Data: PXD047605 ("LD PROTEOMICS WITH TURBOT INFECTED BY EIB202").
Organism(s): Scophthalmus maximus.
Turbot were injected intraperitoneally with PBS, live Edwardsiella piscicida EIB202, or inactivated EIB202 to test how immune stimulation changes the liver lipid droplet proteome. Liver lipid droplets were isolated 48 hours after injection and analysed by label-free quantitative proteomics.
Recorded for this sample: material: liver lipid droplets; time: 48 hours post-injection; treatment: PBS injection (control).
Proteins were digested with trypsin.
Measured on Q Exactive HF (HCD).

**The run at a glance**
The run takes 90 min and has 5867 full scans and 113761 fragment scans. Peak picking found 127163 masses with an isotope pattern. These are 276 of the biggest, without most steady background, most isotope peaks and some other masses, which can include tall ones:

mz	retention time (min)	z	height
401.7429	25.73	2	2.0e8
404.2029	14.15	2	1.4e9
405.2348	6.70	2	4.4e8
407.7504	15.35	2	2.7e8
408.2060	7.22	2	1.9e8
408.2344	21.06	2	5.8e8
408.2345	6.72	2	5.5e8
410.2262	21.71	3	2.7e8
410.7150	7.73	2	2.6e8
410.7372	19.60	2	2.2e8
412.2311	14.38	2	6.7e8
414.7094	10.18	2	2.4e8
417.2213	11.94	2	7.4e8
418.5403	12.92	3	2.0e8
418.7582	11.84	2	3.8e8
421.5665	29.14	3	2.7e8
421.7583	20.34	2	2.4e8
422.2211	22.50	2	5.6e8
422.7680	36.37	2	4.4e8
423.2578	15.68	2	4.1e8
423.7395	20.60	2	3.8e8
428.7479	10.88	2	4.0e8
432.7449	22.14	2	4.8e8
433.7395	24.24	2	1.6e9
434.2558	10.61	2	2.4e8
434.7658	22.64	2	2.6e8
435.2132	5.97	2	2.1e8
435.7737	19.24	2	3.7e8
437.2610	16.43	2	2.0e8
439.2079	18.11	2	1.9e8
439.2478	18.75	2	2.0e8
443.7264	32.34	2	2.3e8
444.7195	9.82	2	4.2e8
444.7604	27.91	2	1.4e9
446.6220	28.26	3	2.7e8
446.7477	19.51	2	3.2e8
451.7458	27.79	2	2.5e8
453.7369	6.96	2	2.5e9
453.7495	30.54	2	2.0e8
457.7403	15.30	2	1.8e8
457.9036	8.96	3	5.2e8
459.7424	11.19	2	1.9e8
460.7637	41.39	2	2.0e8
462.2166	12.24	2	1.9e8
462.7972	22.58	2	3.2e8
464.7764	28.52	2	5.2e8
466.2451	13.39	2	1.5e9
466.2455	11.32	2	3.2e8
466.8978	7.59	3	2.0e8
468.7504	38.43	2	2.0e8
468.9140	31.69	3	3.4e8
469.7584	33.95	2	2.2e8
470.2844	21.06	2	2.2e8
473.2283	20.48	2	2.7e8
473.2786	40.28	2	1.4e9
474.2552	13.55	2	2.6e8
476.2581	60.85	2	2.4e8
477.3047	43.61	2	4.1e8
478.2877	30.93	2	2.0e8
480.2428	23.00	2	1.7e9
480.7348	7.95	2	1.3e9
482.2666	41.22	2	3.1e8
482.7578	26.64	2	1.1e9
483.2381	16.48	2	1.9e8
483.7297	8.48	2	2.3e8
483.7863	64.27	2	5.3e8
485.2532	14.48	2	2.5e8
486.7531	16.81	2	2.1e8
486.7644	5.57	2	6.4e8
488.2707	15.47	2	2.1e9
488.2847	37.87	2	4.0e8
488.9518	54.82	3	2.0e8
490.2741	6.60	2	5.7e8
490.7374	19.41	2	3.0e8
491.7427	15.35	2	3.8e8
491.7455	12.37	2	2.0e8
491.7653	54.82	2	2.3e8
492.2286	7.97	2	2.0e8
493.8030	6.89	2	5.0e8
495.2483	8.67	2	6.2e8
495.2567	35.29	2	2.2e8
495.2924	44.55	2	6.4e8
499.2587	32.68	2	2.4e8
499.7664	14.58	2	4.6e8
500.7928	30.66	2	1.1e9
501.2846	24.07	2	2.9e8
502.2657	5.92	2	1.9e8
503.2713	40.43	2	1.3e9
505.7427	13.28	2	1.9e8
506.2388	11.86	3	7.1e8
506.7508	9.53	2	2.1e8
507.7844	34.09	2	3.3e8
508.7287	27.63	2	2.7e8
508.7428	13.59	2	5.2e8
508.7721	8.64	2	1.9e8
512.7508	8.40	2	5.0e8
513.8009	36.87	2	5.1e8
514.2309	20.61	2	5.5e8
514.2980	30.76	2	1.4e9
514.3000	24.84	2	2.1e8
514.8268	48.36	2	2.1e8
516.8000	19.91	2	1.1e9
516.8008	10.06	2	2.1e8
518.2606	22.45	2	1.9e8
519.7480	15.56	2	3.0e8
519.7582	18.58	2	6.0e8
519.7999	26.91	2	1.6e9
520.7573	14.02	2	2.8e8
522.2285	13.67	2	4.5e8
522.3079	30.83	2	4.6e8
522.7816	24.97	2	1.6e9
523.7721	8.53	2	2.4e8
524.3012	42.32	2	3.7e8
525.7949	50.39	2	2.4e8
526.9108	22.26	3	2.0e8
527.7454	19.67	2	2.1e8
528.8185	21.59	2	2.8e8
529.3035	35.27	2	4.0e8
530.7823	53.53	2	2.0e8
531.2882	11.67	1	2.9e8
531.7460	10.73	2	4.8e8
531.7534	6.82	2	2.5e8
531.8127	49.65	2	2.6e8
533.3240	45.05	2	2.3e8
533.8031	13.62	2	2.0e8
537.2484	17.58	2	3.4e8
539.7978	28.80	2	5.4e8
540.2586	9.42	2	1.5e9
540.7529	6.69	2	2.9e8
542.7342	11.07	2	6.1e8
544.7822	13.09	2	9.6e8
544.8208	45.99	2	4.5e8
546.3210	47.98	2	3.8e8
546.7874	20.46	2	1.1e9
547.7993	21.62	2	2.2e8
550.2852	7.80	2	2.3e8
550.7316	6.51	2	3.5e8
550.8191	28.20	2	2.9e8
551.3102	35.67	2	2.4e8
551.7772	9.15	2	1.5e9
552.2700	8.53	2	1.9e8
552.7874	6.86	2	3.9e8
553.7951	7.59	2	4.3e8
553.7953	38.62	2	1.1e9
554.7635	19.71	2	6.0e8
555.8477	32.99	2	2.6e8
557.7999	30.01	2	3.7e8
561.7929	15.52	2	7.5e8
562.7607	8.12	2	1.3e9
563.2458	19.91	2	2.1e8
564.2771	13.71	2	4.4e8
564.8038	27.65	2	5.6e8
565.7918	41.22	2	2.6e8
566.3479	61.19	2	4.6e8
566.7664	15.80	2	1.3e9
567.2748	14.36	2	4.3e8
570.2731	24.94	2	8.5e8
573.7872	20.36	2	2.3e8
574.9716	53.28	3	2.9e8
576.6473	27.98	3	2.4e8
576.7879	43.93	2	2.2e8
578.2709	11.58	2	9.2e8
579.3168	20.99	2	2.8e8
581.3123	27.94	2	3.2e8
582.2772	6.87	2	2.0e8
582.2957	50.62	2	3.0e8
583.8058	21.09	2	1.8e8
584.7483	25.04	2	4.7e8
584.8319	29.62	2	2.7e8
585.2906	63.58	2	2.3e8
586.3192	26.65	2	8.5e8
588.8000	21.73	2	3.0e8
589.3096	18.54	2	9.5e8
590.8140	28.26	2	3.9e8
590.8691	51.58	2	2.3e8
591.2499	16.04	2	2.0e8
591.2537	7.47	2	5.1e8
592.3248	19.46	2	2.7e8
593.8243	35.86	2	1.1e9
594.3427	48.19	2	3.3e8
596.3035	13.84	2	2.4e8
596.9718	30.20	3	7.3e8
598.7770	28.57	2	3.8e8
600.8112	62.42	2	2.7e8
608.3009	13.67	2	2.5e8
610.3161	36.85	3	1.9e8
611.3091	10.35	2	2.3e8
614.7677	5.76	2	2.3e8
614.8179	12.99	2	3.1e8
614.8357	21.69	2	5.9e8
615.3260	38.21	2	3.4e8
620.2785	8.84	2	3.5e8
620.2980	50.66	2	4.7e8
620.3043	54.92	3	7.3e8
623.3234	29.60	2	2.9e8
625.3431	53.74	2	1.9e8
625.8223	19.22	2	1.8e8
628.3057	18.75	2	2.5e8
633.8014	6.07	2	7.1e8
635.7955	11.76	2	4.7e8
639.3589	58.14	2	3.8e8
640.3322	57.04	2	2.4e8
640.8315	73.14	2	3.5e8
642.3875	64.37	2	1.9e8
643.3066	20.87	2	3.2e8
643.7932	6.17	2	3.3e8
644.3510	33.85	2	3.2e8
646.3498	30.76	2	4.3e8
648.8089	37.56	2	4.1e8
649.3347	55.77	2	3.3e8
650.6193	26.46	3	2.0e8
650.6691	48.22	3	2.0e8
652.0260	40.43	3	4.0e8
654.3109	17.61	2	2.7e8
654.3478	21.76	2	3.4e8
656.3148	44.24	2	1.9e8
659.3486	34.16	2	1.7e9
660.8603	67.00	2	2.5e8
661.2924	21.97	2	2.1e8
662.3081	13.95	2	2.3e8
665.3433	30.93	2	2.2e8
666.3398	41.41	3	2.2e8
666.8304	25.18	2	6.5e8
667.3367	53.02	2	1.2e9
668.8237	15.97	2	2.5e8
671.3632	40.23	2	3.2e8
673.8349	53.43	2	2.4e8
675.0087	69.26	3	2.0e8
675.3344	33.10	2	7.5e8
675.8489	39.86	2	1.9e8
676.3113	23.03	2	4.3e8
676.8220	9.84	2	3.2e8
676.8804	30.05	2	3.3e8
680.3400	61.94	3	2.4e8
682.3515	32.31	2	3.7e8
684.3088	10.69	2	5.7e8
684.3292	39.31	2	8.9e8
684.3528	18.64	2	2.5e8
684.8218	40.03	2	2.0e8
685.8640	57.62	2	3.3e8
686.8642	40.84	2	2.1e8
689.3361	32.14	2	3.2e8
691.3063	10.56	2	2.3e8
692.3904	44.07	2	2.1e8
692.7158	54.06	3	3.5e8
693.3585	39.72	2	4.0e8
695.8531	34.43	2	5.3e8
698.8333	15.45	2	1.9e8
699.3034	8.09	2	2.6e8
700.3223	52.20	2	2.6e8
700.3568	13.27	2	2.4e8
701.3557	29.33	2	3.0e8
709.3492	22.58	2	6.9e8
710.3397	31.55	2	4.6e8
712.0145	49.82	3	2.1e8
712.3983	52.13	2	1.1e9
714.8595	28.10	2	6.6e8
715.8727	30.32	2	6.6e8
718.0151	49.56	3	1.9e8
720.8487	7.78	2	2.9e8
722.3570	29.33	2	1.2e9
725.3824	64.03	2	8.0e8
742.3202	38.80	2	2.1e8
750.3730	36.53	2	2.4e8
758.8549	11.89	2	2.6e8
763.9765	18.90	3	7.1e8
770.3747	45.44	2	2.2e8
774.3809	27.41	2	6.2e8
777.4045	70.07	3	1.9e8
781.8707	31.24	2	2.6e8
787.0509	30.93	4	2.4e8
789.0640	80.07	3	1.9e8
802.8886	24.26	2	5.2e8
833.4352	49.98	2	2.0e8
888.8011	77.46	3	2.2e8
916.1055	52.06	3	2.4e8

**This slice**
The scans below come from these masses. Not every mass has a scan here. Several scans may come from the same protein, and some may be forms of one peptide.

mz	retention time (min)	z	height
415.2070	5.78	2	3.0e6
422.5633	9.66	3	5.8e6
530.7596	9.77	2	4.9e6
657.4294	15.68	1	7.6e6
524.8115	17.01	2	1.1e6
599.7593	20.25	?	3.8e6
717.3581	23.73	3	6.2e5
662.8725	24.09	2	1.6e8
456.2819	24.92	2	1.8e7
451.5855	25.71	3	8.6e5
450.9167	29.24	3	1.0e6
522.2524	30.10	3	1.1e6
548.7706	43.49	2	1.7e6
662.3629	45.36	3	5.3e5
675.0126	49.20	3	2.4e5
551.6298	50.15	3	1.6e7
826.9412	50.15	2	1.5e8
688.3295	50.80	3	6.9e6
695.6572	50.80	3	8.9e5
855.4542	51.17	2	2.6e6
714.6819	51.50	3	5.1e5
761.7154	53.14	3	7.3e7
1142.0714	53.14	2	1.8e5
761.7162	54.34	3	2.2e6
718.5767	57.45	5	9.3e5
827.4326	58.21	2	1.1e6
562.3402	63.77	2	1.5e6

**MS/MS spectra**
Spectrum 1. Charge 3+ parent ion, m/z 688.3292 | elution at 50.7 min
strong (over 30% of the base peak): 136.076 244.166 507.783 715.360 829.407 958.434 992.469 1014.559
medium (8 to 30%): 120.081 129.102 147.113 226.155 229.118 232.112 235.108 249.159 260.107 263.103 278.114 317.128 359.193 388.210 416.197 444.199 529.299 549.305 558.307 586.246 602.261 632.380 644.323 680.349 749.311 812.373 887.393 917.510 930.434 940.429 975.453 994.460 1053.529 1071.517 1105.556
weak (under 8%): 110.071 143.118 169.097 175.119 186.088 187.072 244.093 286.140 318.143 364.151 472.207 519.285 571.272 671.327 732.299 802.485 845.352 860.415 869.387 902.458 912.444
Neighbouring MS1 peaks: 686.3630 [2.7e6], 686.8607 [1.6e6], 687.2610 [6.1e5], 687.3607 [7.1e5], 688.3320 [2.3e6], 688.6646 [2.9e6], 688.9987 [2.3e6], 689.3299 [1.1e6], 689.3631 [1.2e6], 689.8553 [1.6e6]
What each peak is: y1 +K at 147.113 | y2 +P at 244.166 | y3 +D at 359.193 | y5 +GI at 529.299 | y6 +D at 644.323 | y7 +A at 715.360 | y8 +N at 829.407 | y9 +Y at 992.469 | y10 +I at 1105.556 | b2 +C[Carbamidomethyl]V at 260.107 | b3 +G at 317.128 | b4 +V at 416.197 | b6 +GE at 602.261 | b9 +IDG at 887.393 | b10 +A at 958.434 | b11 +I at 1071.517 | y1-H2O at 129.102 | y2-H2O at 226.155 | b9-H2O at 869.387 | b10-H2O at 940.429 | a2 at 232.112 | a10 at 930.434 | NA internal at 186.088 | GE internal at 187.072 | ID internal at 229.118 | DGA internal at 244.093 | YN internal at 278.114 | VGE internal at 286.140 | Imm-Y at 136.076
Candidate: C[Carbamidomethyl]VGVGEIDGAIYNADGIDPK
Probability correct: 0.99

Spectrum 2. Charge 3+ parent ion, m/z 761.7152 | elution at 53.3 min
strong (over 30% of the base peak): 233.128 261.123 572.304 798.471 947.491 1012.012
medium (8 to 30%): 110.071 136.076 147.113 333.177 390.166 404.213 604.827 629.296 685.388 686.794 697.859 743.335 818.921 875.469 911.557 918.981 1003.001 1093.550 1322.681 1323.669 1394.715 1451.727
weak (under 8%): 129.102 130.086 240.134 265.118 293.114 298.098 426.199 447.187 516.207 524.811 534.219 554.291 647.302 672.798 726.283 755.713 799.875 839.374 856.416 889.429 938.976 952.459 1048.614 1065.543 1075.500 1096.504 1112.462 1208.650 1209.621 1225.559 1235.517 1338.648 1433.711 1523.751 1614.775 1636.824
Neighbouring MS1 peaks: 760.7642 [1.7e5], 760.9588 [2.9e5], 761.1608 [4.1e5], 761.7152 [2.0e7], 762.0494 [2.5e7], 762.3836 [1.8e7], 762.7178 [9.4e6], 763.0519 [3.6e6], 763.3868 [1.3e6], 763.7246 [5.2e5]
What each peak is: y1 +K at 147.113 | y3 +GE at 333.177 | y4 +A at 404.213 | y6 +PA at 572.304 | y7 +I at 685.388 | y8 +L at 798.471 | y9 +I at 911.557 | y10 +H at 1048.614 | y10++ at 524.811 | y11 +C[Carbamidomethyl] at 1208.650 | y11++ at 604.827 | y12 +D at 1323.669 | y13 +A at 1394.715 | y13++ at 697.859 | y14 +E at 1523.751 | y15 +L at 1636.824 | y15++ at 818.921 | y16++ +I at 875.469 | y17++ +S at 918.981 | y18++ +G at 947.491 | y19++ +E at 1012.012 | y20++ +Y at 1093.550 | b2 +PY at 261.123 | b3 +E at 390.166 | b4 +G at 447.187 | b5 +S at 534.219 | b6 +I at 647.302 | b8 +LE at 889.429 | b10 +AD at 1075.500 | b11 +C[Carbamidomethyl] at 1235.517 | b12++ +H at 686.794 | b13++ +I at 743.335 | b14++ +L at 799.875 | b15++ +I at 856.416 | y1-H2O at 129.102 | y1-NH3 at 130.086 | y6-H2O at 554.291 | y18-NH3++ at 938.976 | y19-H2O++ at 1003.001 | b5-H2O at 516.207 | b6-H2O at 629.296 | a2 at 233.128 | precursor-H2O+++ at 755.713 | PAA internal at 240.134 | YE-CO internal at 265.118 | YE internal at 293.114 | C[Carbamidomethyl]H internal at 298.098 | PAAGE internal at 426.199 | Imm-H at 110.071 | Imm-Y at 136.076
Candidate: PYEGSILEADC[Carbamidomethyl]HILIPAAGEK
Probability correct: 0.99

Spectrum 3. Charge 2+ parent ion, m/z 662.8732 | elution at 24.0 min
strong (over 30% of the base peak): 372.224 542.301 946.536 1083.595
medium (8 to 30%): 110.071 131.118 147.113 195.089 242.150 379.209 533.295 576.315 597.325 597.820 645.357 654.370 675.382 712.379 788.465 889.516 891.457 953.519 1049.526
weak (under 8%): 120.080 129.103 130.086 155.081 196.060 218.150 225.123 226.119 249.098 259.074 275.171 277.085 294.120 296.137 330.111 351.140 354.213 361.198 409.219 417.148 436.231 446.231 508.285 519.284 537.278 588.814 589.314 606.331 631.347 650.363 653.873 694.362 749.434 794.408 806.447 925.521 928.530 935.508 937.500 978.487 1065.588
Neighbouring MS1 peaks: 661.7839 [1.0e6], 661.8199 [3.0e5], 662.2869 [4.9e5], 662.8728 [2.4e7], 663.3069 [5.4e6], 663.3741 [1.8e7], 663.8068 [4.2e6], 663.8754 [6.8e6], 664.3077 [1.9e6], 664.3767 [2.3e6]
What each peak is: y1 +K at 147.113 | y2 +A at 218.150 | y3 +G at 275.171 | y4 +P at 372.224 | y6 +GF at 576.315 | y7 +V at 675.382 | y8 +I at 788.465 | y9 +T at 889.516 | y10 +G at 946.536 | y11 +H at 1083.595 | y11++ at 542.301 | y12++ +Q at 606.331 | b2 +LQ at 242.150 | b3 +H at 379.209 | b4 +G at 436.231 | b5 +T at 537.278 | b6 +I at 650.363 | b7 +V at 749.434 | b8 +G at 806.447 | b9 +F at 953.519 | y1-H2O at 129.103 | y1-NH3 at 130.086 | y4-H2O at 354.213 | y10-H2O at 928.530 | y11-H2O at 1065.588 | y11-H2O++ at 533.295 | y12-H2O++ at 597.325 | y12-NH3++ at 597.820 | b2-NH3 at 225.123 | b3-H2O at 361.198 | b9-H2O at 935.508 | a9 at 925.521 | precursor-H2O++ at 653.873 | PG internal at 155.081 | HG internal at 195.089 | PGA internal at 226.119 | HGT internal at 296.137 | HGTI internal at 409.219 | Imm-H at 110.071 | Imm-F at 120.080 | precursor-H2O++ 13C at 654.370
Candidate: LQHGTIVGFPGAK
Probability correct: 0.99

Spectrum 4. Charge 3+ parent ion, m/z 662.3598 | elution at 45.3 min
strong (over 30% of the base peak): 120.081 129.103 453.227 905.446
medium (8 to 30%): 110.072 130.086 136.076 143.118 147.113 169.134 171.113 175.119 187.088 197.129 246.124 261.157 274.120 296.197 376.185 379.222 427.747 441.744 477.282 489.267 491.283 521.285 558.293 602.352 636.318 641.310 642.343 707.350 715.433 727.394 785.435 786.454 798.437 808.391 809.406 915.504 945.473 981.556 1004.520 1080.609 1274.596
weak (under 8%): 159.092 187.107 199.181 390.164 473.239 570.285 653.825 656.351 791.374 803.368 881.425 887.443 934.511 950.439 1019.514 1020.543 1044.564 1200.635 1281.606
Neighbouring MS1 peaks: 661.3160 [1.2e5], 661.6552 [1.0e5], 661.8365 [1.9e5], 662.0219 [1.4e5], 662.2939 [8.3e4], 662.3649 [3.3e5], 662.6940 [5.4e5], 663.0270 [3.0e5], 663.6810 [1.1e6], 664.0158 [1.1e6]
What each peak is: y1 +R at 175.119 | y4 +FQA at 521.285 | y5 +D at 636.318 | y6 +A at 707.350 | y7 +T at 808.391 | y8 +P at 905.446 | y8++ at 453.227 | y9 +V at 1004.520 | y11 +PV at 1200.635 | b8 at 785.435 | b9++ +P at 441.744 | b10 +V at 981.556 | b10++ at 491.283 | b11 +V at 1080.609 | y7-NH3 at 791.374 | y8-H2O at 887.443 | b2-H2O at 187.088 | precursor-H2O+++ at 656.351 | PVV internal at 296.197 | Imm-F at 120.081
Candidate: FGKQGGPIPVVPTADFQAR
Probability correct: 0.99

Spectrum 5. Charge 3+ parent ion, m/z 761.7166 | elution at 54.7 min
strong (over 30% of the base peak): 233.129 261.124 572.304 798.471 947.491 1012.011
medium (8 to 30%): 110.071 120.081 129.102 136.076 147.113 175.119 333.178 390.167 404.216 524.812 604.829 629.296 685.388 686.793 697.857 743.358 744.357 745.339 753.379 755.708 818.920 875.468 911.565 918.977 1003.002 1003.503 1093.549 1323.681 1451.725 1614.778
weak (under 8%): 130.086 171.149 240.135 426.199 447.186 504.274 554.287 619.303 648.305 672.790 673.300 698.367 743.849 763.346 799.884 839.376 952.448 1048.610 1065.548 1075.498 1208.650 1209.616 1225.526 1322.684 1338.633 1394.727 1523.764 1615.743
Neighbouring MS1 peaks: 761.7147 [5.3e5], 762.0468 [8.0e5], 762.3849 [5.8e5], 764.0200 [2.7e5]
Same precursor as scan 2. Shared peaks include scan 2's y13++, y14, y15++, y16++, y17++, y18++, y19++ and y20++.
What each peak is: y1 +K at 147.113 | y3 +GE at 333.178 | y4 +A at 404.216 | y6 +PA at 572.304 | y7 +I at 685.388 | y8 +L at 798.471 | y9 +I at 911.565 | y10 +H at 1048.610 | y10++ at 524.812 | y11 +C[Carbamidomethyl] at 1208.650 | y11++ at 604.829 | y12 +D at 1323.681 | y13 +A at 1394.727 | y13++ at 697.857 | y14 +E at 1523.764 | y15++ +L at 818.920 | y16++ +I at 875.468 | y17++ +S at 918.977 | y18++ +G at 947.491 | y19++ +E at 1012.011 | y20++ +Y at 1093.549 | b2 +PY at 261.124 | b3 +E at 390.167 | b4 +G at 447.186 | b10 at 1075.498 | b12++ +C[Carbamidomethyl]H at 686.793 | b14++ +IL at 799.884 | y1-H2O at 129.102 | y1-NH3 at 130.086 | y6-H2O at 554.287 | y14-H2O++ at 753.379 | y19-H2O++ at 1003.002 | y19-NH3++ at 1003.503 | b6-H2O at 629.296 | a2 at 233.129 | precursor-H2O+++ at 755.708 | PAA internal at 240.135 | PAAGE internal at 426.199 | Imm-H at 110.071 | Imm-Y at 136.076
Candidate: PYEGSILEADC[Carbamidomethyl]HILIPAAGEK
Probability correct: 0.99

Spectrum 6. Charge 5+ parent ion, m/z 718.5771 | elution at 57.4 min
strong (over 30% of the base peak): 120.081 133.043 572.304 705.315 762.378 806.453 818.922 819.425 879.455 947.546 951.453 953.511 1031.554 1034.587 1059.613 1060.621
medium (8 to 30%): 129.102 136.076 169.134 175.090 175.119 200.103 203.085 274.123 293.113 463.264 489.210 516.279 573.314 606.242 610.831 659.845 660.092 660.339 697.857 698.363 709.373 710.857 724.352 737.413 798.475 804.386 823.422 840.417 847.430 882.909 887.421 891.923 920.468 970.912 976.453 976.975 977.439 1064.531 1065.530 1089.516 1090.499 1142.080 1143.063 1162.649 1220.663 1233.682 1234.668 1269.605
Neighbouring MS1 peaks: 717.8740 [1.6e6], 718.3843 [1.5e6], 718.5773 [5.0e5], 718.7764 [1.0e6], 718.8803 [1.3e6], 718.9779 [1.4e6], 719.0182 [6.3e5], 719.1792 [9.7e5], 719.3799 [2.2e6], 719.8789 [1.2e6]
Against scan 5, this peptide measures about 1305.72 Da heavier. Shared peaks include scan 5's y6, y8, y13++ and y15++.
What each peak is: y6 at 572.304 | y8 +LI at 798.475 | y13++ at 697.857 | y14++ +E at 762.378 | y15++ +L at 818.922 | y21++ at 1142.080 | y25+++ at 879.455 | b8 at 806.453 | b9 +F at 953.511 | b18++ at 920.468 | y1-H2O at 129.102 | AAG internal at 200.103 | Imm-F at 120.081 | Imm-C(cam) at 133.043 | Imm-Y at 136.076 | y13++ 13C at 698.363 | y15++ 13C at 819.425
Candidate: LQHGTIVGFPGAKPYEGSILEADC[Carbamidomethyl]HILIPAAGEK
Probability correct: 0.90
Another precursor seems to contribute: AMAQSPLNLLSYK, 2+, precursor 718.39. Ions: b2 at 203.085 | b3 at 274.123 | b5 at 489.210 | y9 at 1034.587 | y10 at 1162.649 | y11 at 1233.682

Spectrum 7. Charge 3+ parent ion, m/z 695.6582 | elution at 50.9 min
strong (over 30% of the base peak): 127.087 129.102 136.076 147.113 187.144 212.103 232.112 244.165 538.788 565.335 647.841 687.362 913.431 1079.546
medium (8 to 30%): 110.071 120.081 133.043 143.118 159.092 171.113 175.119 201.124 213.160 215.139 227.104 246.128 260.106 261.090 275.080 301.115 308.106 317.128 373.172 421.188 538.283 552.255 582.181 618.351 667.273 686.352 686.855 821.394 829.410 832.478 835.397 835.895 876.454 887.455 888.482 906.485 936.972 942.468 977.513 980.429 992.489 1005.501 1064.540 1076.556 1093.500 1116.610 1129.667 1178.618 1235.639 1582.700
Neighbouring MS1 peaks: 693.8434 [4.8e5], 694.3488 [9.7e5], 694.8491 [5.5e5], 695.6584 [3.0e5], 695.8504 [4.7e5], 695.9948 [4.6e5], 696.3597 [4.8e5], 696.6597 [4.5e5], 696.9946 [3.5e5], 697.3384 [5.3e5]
What each peak is: y1 +K at 147.113 | y2 +P at 244.165 | y8 at 829.410 | y16++ at 835.397 | y18++ +GV at 913.431 | b2 +C[Carbamidomethyl]V at 260.106 | b3 +G at 317.128 | b11 at 1093.500 | y1-H2O at 129.102 | a1 at 133.043 | a2 at 232.112 | NAD internal at 301.115 | Imm-Y at 136.076 | y16++ 13C at 835.895
Candidate: C[Carbamidomethyl]VGVGEIDGAIYNADGIDPK with a sodium ion in place of a proton (+21.982 Da) (unlocalised)
Probability correct: 0.40

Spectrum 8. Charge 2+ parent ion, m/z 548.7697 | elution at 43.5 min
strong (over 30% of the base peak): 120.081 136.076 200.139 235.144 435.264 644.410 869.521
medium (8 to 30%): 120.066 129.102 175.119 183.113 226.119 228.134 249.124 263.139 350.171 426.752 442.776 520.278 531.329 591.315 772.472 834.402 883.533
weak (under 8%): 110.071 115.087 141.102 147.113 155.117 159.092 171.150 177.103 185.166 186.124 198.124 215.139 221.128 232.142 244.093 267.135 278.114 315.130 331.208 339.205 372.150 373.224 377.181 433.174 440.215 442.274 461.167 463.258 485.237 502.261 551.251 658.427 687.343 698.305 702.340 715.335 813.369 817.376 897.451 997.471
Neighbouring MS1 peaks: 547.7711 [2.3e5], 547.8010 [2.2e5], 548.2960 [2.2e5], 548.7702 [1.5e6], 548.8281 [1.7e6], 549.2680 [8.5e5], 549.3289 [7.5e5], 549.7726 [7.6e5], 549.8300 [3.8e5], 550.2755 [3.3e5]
What each peak is: y1 +T at 120.066 | y2 +F at 267.135 | y3 +T[Dehydrated] at 350.171 | y4 +L at 463.258 | y5 +G at 520.278 | y6 +A at 591.315 | y8 +NE at 834.402 | y9 +Y at 997.471 | b2 +VY at 263.139 | b3 +N at 377.181 | y2-H2O at 249.124 | y8-NH3 at 817.376 | a2 at 235.144 | NEA internal at 315.130 | NEAG internal at 372.150 | Imm-F at 120.081 | Imm-Y at 136.076
Candidate: VYNEAGLT[Dehydrated]FT
Probability correct: 0.90

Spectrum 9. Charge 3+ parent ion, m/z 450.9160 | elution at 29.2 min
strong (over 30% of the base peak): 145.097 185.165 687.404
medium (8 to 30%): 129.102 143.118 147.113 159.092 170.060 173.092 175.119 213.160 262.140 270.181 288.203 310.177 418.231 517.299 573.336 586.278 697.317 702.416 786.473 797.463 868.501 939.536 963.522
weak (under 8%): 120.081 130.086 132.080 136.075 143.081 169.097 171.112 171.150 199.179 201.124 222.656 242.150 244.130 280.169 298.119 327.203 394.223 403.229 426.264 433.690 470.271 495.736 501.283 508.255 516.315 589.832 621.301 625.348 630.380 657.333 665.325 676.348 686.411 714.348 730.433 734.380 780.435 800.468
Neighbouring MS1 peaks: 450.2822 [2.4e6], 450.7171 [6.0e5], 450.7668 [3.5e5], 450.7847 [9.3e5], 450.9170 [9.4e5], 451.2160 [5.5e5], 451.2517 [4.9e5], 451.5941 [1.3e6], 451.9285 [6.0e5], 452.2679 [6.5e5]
What each peak is: y1 +R at 175.119 | y2 +L at 288.203 | y3 +D at 403.229 | y4 +L at 516.315 | y5 +G at 573.336 | y7 +NL at 800.468 | y8 +Y at 963.522 | y10++ +SK at 589.832 | y11++ +A at 625.348 | b2 +TA at 173.092 | b6 at 665.325 | a2 at 145.097 | Imm-Y at 136.075
Candidate: TASKYNLGLDLR
Probability correct: 0.99

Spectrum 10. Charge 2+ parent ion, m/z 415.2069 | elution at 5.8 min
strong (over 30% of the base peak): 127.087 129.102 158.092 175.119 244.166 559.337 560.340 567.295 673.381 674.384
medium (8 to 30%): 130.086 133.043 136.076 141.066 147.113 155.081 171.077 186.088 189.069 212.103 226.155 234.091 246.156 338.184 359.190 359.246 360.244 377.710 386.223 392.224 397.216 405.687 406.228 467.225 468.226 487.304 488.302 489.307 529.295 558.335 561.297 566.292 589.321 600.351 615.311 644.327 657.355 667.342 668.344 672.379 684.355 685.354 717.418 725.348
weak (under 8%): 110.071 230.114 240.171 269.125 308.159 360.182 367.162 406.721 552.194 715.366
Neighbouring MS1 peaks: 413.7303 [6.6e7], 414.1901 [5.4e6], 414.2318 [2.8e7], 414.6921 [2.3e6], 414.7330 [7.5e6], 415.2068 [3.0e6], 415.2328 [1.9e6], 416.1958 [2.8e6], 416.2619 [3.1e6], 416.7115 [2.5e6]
Relative to scan 1, this peptide measures about 1233.57 Da lighter. Recurring here: scan 1's y1, y2, y3, y5, y6 and y7.
What each peak is: y1 +K at 147.113 | y2 +P at 244.166 | y3 +D at 359.190 | y5 +GI at 529.295 | y6 +D at 644.327 | y7 +A at 715.366 | b2 +NA at 186.088 | y1-H2O at 129.102 | y1-NH3 at 130.086 | y2-H2O at 226.155 | a2 at 158.092
Candidate: NADGIDPK
Probability correct: 0.99

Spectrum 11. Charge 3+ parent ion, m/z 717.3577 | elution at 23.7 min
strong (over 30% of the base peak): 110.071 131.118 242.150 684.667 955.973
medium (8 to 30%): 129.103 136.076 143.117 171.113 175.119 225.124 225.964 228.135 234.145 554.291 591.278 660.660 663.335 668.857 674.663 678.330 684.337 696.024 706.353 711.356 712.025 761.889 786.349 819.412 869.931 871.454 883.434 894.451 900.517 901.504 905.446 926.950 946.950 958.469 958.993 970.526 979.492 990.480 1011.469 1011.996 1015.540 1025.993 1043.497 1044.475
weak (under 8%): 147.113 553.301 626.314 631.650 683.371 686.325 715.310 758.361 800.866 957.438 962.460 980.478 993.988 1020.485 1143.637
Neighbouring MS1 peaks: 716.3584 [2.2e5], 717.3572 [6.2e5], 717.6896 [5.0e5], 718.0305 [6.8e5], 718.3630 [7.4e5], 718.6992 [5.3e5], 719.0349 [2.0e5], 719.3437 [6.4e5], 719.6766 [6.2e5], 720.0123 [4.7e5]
What each peak is: y1 +R at 175.119 | y5 at 715.310 | y6 +A at 786.349 | y9 +SGL at 1043.497 | y18++ at 990.480 | y18+++ at 660.660 | y19++ +A at 1025.993 | y19+++ at 684.337 | b2 +VA at 171.113 | b3 +G at 228.135 | b8 at 758.361 | b9 +I at 871.454 | b10 +V at 970.526 | b11++ +H at 554.291 | b13++ +SG at 626.314 | y9-CH4SO at 979.492 | a2 at 143.117 | precursor-CH4SO+++ at 696.024 | precursor-H2O+++ at 711.356 | GLA internal at 242.150 | Imm-H at 110.071 | Imm-Y at 136.076 | y19+++ 13C at 684.667
Candidate: VAGASEKDIVHSGLAYTM[Oxidation]ER
Probability correct: 0.99

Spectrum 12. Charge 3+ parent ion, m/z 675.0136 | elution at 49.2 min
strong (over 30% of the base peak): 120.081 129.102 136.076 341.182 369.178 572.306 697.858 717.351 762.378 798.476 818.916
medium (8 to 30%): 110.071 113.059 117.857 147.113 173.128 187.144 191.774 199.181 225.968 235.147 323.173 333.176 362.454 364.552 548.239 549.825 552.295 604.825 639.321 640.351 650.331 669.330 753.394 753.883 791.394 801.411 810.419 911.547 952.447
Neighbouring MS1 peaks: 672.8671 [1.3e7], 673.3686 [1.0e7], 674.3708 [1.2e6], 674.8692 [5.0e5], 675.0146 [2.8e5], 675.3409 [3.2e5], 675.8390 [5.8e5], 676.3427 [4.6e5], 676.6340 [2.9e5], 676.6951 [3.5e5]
Relative to scan 2, the neutral mass is about 260.10 Da lighter. Shared peaks include that scan's y1, y3, y6, y8, y9, y11++, y13++ and y15++.
What each peak is: y1 +K at 147.113 | y3 +GE at 333.176 | y6 +PAA at 572.306 | y8 +LI at 798.476 | y9 +I at 911.547 | y11++ +C[Carbamidomethyl]H at 604.825 | y13++ +AD at 697.858 | y14++ +E at 762.378 | y15++ +L at 818.916 | b15++ at 810.419 | y1-H2O at 129.102 | b4-H2O at 369.178 | b13-H2O++ at 717.351 | b15-H2O++ at 801.411 | precursor-NH3+++ at 669.330 | Imm-H at 110.071
Candidate: EGSILEADC[Carbamidomethyl]HILIPAAGEK
Probability correct: 0.99

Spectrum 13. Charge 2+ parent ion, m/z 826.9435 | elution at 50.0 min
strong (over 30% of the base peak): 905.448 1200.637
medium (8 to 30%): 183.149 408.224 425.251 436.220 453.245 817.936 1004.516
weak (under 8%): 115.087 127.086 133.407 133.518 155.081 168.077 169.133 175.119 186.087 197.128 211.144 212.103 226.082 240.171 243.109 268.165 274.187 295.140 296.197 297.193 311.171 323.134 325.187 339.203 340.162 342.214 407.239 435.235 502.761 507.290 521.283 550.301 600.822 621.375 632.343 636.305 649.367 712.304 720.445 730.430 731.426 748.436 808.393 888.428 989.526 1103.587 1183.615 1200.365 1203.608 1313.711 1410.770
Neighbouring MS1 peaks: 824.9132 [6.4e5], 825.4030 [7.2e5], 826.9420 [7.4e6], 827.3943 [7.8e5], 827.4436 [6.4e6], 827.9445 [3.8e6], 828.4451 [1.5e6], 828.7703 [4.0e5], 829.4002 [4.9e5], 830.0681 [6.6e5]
Relative to scan 4, the neutral mass is about 332.19 Da lighter. The peaks in common include that scan's y1, y4, y5, y7, y8, y9 and y11. Shifted by that mass: that scan's b8 to 453.245 (b5 here), b10 to 649.367 (b7 here), b11 to 748.436 (b8 here).
What each peak is: y1 +R at 175.119 | y4 +FQA at 521.283 | y5 +D at 636.305 | y7 +TA at 808.393 | y8 +P at 905.448 | y9 +V at 1004.516 | y9++ at 502.761 | y10 +V at 1103.587 | y11 +P at 1200.637 | y11++ at 600.822 | y12 +I at 1313.711 | y13 +P at 1410.770 | b2 +QG at 186.087 | b3 +G at 243.109 | b4 +P at 340.162 | b5 +I at 453.245 | b6 +P at 550.301 | b7 +V at 649.367 | b8 +V at 748.436 | y8-NH3 at 888.428 | y11-NH3 at 1183.615 | b2-H2O at 168.077 | b3-NH3 at 226.082 | b4-NH3 at 323.134 | b5-H2O at 435.235 | b5-NH3 at 436.220 | b7-NH3 at 632.343 | b8-H2O at 730.430 | a5 at 425.251 | a7 at 621.375 | a8 at 720.445 | precursor-H2O++ at 817.936 | GP-CO internal at 127.086 | GP internal at 155.081 | PV-CO internal at 169.133 | PI-CO internal at 183.149 | PV internal at 197.128 | PI internal at 211.144 | GGP internal at 212.103 | GPI internal at 268.165 | PVV internal at 296.197 | GGPI internal at 325.187
Candidate: QGGPIPVVPTADFQAR
Probability correct: 0.99

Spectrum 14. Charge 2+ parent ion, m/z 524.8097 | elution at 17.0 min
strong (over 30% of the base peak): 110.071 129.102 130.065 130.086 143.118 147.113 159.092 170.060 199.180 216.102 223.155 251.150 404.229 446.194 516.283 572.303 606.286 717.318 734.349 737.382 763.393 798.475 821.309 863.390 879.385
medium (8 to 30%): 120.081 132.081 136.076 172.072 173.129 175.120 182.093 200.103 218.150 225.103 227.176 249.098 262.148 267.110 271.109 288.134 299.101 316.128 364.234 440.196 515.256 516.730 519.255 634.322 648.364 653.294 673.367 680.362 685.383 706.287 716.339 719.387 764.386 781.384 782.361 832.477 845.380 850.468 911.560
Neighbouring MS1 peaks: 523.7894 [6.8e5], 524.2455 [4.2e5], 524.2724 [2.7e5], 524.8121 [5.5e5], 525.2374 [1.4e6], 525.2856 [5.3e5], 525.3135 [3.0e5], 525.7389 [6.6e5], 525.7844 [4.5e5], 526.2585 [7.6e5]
Compared with scan 12, the neutral mass is about 974.41 Da lighter. Shared peaks include that scan's y1, y6, y8 and y9.
What each peak is: y1 +K at 147.113 | y6 at 572.303 | y7 +I at 685.383 | y8 +L at 798.475 | y9 +I at 911.560 | b2 +HI at 251.150 | b3 +L at 364.234 | y1-H2O at 129.102 | y1-NH3 at 130.086 | a2 at 223.155 | AAG internal at 200.103 | Imm-H at 110.071
Candidate: HILIPAAGEK
Probability correct: 0.99

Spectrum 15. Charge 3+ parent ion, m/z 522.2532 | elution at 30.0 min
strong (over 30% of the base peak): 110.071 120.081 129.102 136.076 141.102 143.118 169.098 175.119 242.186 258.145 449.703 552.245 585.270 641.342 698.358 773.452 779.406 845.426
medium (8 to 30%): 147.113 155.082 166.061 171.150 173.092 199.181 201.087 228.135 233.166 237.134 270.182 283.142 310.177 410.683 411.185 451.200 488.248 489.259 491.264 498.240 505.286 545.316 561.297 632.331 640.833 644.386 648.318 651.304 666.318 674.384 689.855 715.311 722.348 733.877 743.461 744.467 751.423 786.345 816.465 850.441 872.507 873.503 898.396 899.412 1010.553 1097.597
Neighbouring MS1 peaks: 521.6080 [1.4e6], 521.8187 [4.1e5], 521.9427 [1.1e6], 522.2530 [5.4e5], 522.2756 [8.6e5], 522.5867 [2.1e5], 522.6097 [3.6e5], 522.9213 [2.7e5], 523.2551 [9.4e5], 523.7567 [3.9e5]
What each peak is: y1 +R at 175.119 | y3 +M[Oxidation]E at 451.200 | y4 +T at 552.245 | y5 +Y at 715.311 | y6 +A at 786.345 | b6 at 666.318 | b7 +L at 779.406 | b8 +A at 850.441 | y4-CH4SO at 488.248 | y6-CH4SO at 722.348 | b3-H2O at 310.177 | b6-H2O at 648.318 | SGL internal at 258.145 | Imm-H at 110.071 | Imm-Y at 136.076
Candidate: DIVH[Carbamidomethyl]SGLAYTM[Oxidation]ER
Probability correct: 0.45
Alternatives: [Carbamidomethyl]-DIVHSGLAYTM[Oxidation]ER, probability 0.10
These differ only in where the modification sits.

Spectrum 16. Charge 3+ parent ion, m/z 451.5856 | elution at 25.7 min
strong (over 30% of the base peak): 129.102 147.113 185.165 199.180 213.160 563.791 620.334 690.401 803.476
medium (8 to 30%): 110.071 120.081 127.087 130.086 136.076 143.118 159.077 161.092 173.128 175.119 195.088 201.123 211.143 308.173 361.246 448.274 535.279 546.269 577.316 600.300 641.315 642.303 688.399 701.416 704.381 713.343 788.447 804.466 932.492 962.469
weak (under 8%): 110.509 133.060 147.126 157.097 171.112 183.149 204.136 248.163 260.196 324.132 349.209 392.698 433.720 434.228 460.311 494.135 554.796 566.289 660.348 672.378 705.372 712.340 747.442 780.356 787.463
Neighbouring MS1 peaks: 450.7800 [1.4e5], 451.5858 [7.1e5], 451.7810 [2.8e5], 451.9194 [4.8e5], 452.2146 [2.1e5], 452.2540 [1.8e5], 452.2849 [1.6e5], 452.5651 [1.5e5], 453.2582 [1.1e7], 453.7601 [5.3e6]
What each peak is: y1 +K at 147.113 | y2 +I at 260.196 | y3 +T at 361.246 | y4 +V at 460.311 | y6 +ED at 704.381 | y8 +EV at 932.492 | y9++ +H at 535.279 | y10++ +G at 563.791 | y11++ +L at 620.334 | y1-H2O at 129.102 | y1-NH3 at 130.086 | a2 at 199.180 | LGH internal at 308.173 | GHE internal at 324.132 | Imm-H at 110.071
Candidate: LLGHEVEDVTIK
Probability correct: 0.99
Another precursor seems to contribute: VLLEVTTK, 2+, precursor 451.78. Ions: b2 at 213.160 | y3 at 349.209 | y4 at 448.274 | y5 at 577.316 | y6 at 690.401

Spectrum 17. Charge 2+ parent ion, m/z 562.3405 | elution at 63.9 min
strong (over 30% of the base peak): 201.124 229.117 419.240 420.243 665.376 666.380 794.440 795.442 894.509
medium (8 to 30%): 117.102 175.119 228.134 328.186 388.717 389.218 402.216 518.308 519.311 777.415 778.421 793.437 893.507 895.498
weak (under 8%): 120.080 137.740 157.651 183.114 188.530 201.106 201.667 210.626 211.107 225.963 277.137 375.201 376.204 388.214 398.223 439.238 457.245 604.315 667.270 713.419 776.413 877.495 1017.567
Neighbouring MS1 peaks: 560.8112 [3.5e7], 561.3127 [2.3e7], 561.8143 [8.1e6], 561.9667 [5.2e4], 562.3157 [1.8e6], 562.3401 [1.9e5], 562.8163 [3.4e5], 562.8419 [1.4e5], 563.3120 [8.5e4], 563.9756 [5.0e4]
What each peak is: none made
Candidate: not identified
Part of the spectrum fits: DIVQFVPFR, 2+, precursor 560.81. Ions: y1 at 175.119 | b2 at 229.117 | b3 at 328.186 | y3 at 419.240 | y4 at 518.308 | y5 at 665.376 | y6 at 793.437

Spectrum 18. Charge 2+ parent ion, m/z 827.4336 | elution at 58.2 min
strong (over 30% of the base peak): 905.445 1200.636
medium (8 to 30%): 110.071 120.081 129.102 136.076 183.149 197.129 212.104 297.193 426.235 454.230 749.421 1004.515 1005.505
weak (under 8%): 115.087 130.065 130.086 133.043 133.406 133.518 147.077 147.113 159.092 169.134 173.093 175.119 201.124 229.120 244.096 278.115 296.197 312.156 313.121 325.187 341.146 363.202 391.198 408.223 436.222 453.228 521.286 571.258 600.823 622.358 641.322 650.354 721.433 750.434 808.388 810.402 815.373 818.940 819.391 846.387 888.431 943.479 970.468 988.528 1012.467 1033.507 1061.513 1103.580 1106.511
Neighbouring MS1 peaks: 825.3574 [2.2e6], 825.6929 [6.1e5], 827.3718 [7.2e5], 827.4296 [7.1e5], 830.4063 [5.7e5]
Against scan 13, this peptide measures about 0.98 Da heavier. Shared peaks include scan 13's y1, y4, y7, y8, y9, y10, y11 and y11++. Moved by the same mass: that scan's b3 to 244.096, b4 to 341.146, b5 to 454.230, b7 to 650.354, b8 to 749.421.
What each peak is: y1 +R at 175.119 | y4 +FQA at 521.286 | y7 +TAD at 808.388 | y8 +P at 905.445 | y8++ at 453.228 | y9 +V at 1004.515 | y10 +V at 1103.580 | y11 +P at 1200.636 | y11++ at 600.823 | b3 +Q[Deamidated]GG at 244.096 | b4 +P at 341.146 | b5 +I at 454.230 | b7 +PV at 650.354 | b8 +V at 749.421 | y8-NH3 at 888.431 | b5-H2O at 436.222 | a5 at 426.235 | a7 at 622.358 | PV-CO internal at 169.134 | TA internal at 173.093 | PV internal at 197.129 | GGP internal at 212.104 | PVV internal at 296.197 | GGPI internal at 325.187 | Imm-F at 120.081
Candidate: Q[Deamidated]GGPIPVVPTADFQAR
Probability correct: 0.98

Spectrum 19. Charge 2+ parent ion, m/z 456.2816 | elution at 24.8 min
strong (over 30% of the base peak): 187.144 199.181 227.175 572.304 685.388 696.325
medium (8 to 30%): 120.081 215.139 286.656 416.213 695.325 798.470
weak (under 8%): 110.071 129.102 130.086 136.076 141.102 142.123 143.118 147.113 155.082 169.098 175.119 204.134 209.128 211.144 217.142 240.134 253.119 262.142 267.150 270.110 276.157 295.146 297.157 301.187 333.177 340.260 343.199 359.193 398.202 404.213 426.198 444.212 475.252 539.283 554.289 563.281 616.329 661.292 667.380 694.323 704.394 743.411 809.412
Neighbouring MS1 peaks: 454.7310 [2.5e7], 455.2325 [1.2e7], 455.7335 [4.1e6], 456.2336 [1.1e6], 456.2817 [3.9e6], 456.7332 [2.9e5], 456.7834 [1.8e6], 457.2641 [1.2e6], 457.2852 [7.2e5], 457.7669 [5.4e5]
Compared with scan 14, the neutral mass is about 137.06 Da lighter. Shared peaks include scan 14's y1, y6, y7 and y8. Shifted by that mass: that scan's b3 to 227.175 (b2 here).
What each peak is: y1 +K at 147.113 | y2 +E at 276.157 | y3 +G at 333.177 | y4 +A at 404.213 | y5 +A at 475.252 | y6 +P at 572.304 | y6++ at 286.656 | y7 +I at 685.388 | y7++ at 343.199 | y8 +L at 798.470 | b2 +IL at 227.175 | b3 +I at 340.260 | y1-H2O at 129.102 | y1-NH3 at 130.086 | y6-H2O at 554.289 | y7-H2O at 667.380 | a2 at 199.181 | PA-CO internal at 141.102 | PA internal at 169.098 | IP internal at 211.144 | PAA internal at 240.134 | PAAG internal at 297.157 | PAAGE internal at 426.198
Candidate: ILIPAAGEK
Probability correct: 0.99

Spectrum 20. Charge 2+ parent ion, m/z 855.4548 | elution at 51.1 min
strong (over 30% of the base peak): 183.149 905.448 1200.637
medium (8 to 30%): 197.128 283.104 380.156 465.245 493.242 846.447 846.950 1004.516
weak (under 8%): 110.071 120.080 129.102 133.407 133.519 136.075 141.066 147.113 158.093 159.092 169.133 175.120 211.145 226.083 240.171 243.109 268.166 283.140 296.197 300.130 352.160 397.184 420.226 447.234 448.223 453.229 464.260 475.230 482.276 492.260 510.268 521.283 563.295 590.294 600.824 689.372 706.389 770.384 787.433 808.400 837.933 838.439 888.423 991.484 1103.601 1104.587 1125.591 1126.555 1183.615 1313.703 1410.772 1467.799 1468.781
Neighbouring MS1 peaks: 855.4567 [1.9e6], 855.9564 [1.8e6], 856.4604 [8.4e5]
What each peak is: none made
Candidate: none found

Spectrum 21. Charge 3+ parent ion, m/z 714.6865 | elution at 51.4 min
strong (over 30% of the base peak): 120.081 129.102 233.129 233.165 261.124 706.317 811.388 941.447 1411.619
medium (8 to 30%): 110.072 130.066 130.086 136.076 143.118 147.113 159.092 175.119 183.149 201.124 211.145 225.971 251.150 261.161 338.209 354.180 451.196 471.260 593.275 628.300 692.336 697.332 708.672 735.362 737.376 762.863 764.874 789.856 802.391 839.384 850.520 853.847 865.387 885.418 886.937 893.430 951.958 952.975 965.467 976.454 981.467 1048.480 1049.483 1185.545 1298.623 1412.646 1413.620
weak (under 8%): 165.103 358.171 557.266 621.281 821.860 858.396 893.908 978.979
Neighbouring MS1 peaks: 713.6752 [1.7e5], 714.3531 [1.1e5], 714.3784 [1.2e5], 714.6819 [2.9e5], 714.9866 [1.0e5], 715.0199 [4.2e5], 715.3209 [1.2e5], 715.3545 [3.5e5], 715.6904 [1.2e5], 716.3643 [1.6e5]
What each peak is: y1 +K at 147.113 | y4 +SC[Carbamidomethyl]G at 451.196 | y8 at 885.418 | y9 +Y at 1048.480 | y10 +H at 1185.545 | y10++ at 593.275 | y12 +PE at 1411.619 | y12++ at 706.317 | y13++ +L at 762.863 | y14++ +P at 811.388 | y16++ +PY at 941.447 | b2 +FI at 261.161 | y1-H2O at 129.102 | y1-NH3 at 130.086 | y14-H2O++ at 802.391 | a2 at 233.165 | precursor-H2O+++ at 708.672 | IP-CO internal at 183.149 | IS internal at 201.124 | IP internal at 211.145 | PY-CO internal at 233.129 | PY internal at 261.124 | IPYP internal at 471.260 | Imm-H at 110.072 | Imm-F at 120.081 | Imm-Y at 136.076 | y9 13C at 1049.483
Candidate: FIPYPLPEHYTYGISC[Carbamidomethyl]GK
Probability correct: 0.99

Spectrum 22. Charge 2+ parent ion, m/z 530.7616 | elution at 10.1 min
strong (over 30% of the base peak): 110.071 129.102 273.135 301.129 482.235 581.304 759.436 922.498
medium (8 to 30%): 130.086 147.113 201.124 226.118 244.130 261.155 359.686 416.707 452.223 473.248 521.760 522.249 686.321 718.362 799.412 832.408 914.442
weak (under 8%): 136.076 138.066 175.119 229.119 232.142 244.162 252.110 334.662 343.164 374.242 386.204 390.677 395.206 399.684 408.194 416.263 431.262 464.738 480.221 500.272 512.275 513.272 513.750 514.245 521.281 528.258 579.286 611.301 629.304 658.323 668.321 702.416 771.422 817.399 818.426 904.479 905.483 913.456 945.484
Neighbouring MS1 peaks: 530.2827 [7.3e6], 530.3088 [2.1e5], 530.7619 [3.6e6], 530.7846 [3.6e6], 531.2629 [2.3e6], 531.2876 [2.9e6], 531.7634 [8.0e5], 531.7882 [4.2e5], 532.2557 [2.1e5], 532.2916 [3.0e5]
What each peak is: y1 +R at 175.119 | y2 +G at 232.142 | y3 +Y at 395.206 | y4 +S at 482.235 | y5 +V at 581.304 | y6 +H at 718.362 | y6++ at 359.686 | y7 +N at 832.408 | y7++ at 416.707 | y8 +L at 945.484 | y8++ at 473.248 | b2 +N[Deamidated]L at 229.119 | b3 +N at 343.164 | b4 +H at 480.221 | b5 +V at 579.286 | y7-NH3++ at 408.194 | y8-NH3++ at 464.738 | a2 at 201.124 | a4 at 452.223 | precursor-H2O++ at 521.760 | precursor-NH3++ at 522.249 | NH internal at 252.110 | Imm-H at 110.071 | Imm-Y at 136.076
Candidate: N[Deamidated]LNHVSYGR
Probability correct: 0.99

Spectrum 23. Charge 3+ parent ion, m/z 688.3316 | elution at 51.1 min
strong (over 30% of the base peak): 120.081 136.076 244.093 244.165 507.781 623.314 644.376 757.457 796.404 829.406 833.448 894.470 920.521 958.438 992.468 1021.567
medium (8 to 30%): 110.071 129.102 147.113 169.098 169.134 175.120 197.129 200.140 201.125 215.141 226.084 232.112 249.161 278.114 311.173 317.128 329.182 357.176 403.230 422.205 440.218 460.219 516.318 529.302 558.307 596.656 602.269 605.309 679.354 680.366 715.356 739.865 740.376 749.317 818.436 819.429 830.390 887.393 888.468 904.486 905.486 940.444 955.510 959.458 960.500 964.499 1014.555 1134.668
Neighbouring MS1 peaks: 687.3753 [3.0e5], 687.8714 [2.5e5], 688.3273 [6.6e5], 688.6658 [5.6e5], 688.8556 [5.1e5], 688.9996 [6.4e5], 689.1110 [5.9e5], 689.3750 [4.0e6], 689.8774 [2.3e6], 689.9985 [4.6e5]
The same precursor as scan 1 and at about the same time. Shared peaks include scan 1's b3, b9, b10, y1, y2, y5, y8 and y9.
What each peak is: y1 +K at 147.113 | y2 +P at 244.165 | y5 +GID at 529.302 | y8 +NAD at 829.406 | y9 +Y at 992.468 | b3 +C[Carbamidomethyl]VG at 317.128 | b9 at 887.393 | b10 +A at 958.438 | y1-H2O at 129.102 | a2 at 232.112 | DGA internal at 244.093 | IDGA internal at 357.176 | Imm-Y at 136.076
Candidate: C[Carbamidomethyl]VGVGEIDGAIYNADGIDPK
Probability correct: 0.99

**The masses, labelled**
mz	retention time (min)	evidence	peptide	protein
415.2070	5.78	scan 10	NADGIDPK	glud1b
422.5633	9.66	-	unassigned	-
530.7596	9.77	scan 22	N[Deamidated]LNHVSYGR	glud1b
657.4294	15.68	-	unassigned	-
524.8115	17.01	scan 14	HILIPAAGEK	glud1b
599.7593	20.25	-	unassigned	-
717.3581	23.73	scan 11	VAGASEKDIVHSGLAYTM[Oxidation]ER	glud1b
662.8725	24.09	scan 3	LQHGTIVGFPGAK	glud1b
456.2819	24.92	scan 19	ILIPAAGEK	glud1b
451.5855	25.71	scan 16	LLGHEVEDVTIK	ATP-dependent helicase RENT1 (A0A8D3DAG4)
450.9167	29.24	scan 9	TASKYNLGLDLR	glud1b
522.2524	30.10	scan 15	DIVH[Carbamidomethyl]SGLAYTM[Oxidation]ER (only a guess)	glud1b, if the peptide is right
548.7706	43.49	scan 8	VYNEAGLT[Dehydrated]FT	glud1b
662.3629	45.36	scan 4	FGKQGGPIPVVPTADFQAR	glud1b
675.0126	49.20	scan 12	EGSILEADC[Carbamidomethyl]HILIPAAGEK	glud1b
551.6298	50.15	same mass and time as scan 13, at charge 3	QGGPIPVVPTADFQAR	glud1b
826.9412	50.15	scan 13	QGGPIPVVPTADFQAR	glud1b
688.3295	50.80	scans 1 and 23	C[Carbamidomethyl]VGVGEIDGAIYNADGIDPK	glud1b
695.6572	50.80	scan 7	C[Carbamidomethyl]VGVGEIDGAIYNADGIDPK and a sodium ion in place of a proton (+21.982 Da), position not fixed by the fragments (only a guess)	glud1b, if the peptide is right
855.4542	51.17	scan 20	unassigned	-
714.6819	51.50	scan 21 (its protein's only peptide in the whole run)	FIPYPLPEHYTYGISC[Carbamidomethyl]GK	LRRCT domain-containing protein (A0A6A4TC55) (rests on one peptide)
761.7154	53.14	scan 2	PYEGSILEADC[Carbamidomethyl]HILIPAAGEK	glud1b
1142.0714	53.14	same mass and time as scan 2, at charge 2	PYEGSILEADC[Carbamidomethyl]HILIPAAGEK	glud1b
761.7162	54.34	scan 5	PYEGSILEADC[Carbamidomethyl]HILIPAAGEK	glud1b
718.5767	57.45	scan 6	LQHGTIVGFPGAKPYEGSILEADC[Carbamidomethyl]HILIPAAGEK	glud1b
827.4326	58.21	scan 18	Q[Deamidated]GGPIPVVPTADFQAR	glud1b
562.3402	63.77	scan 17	unassigned	-

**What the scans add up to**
- Scans 1, 2, 3, 4, 5, 6, 8, 9, 10, 11, 12, 13, 14, 18, 19, 22 and 23: 14 peptides of glutamate dehydrogenase [NAD(P)(+)] (glud1b, A0A8D2ZUY6). These scans cover residues 311-330, 337-370, 429-437, 462-500, 508-519 and 533-542 of its 542 residues. Scans 7 and 15 may belong here too.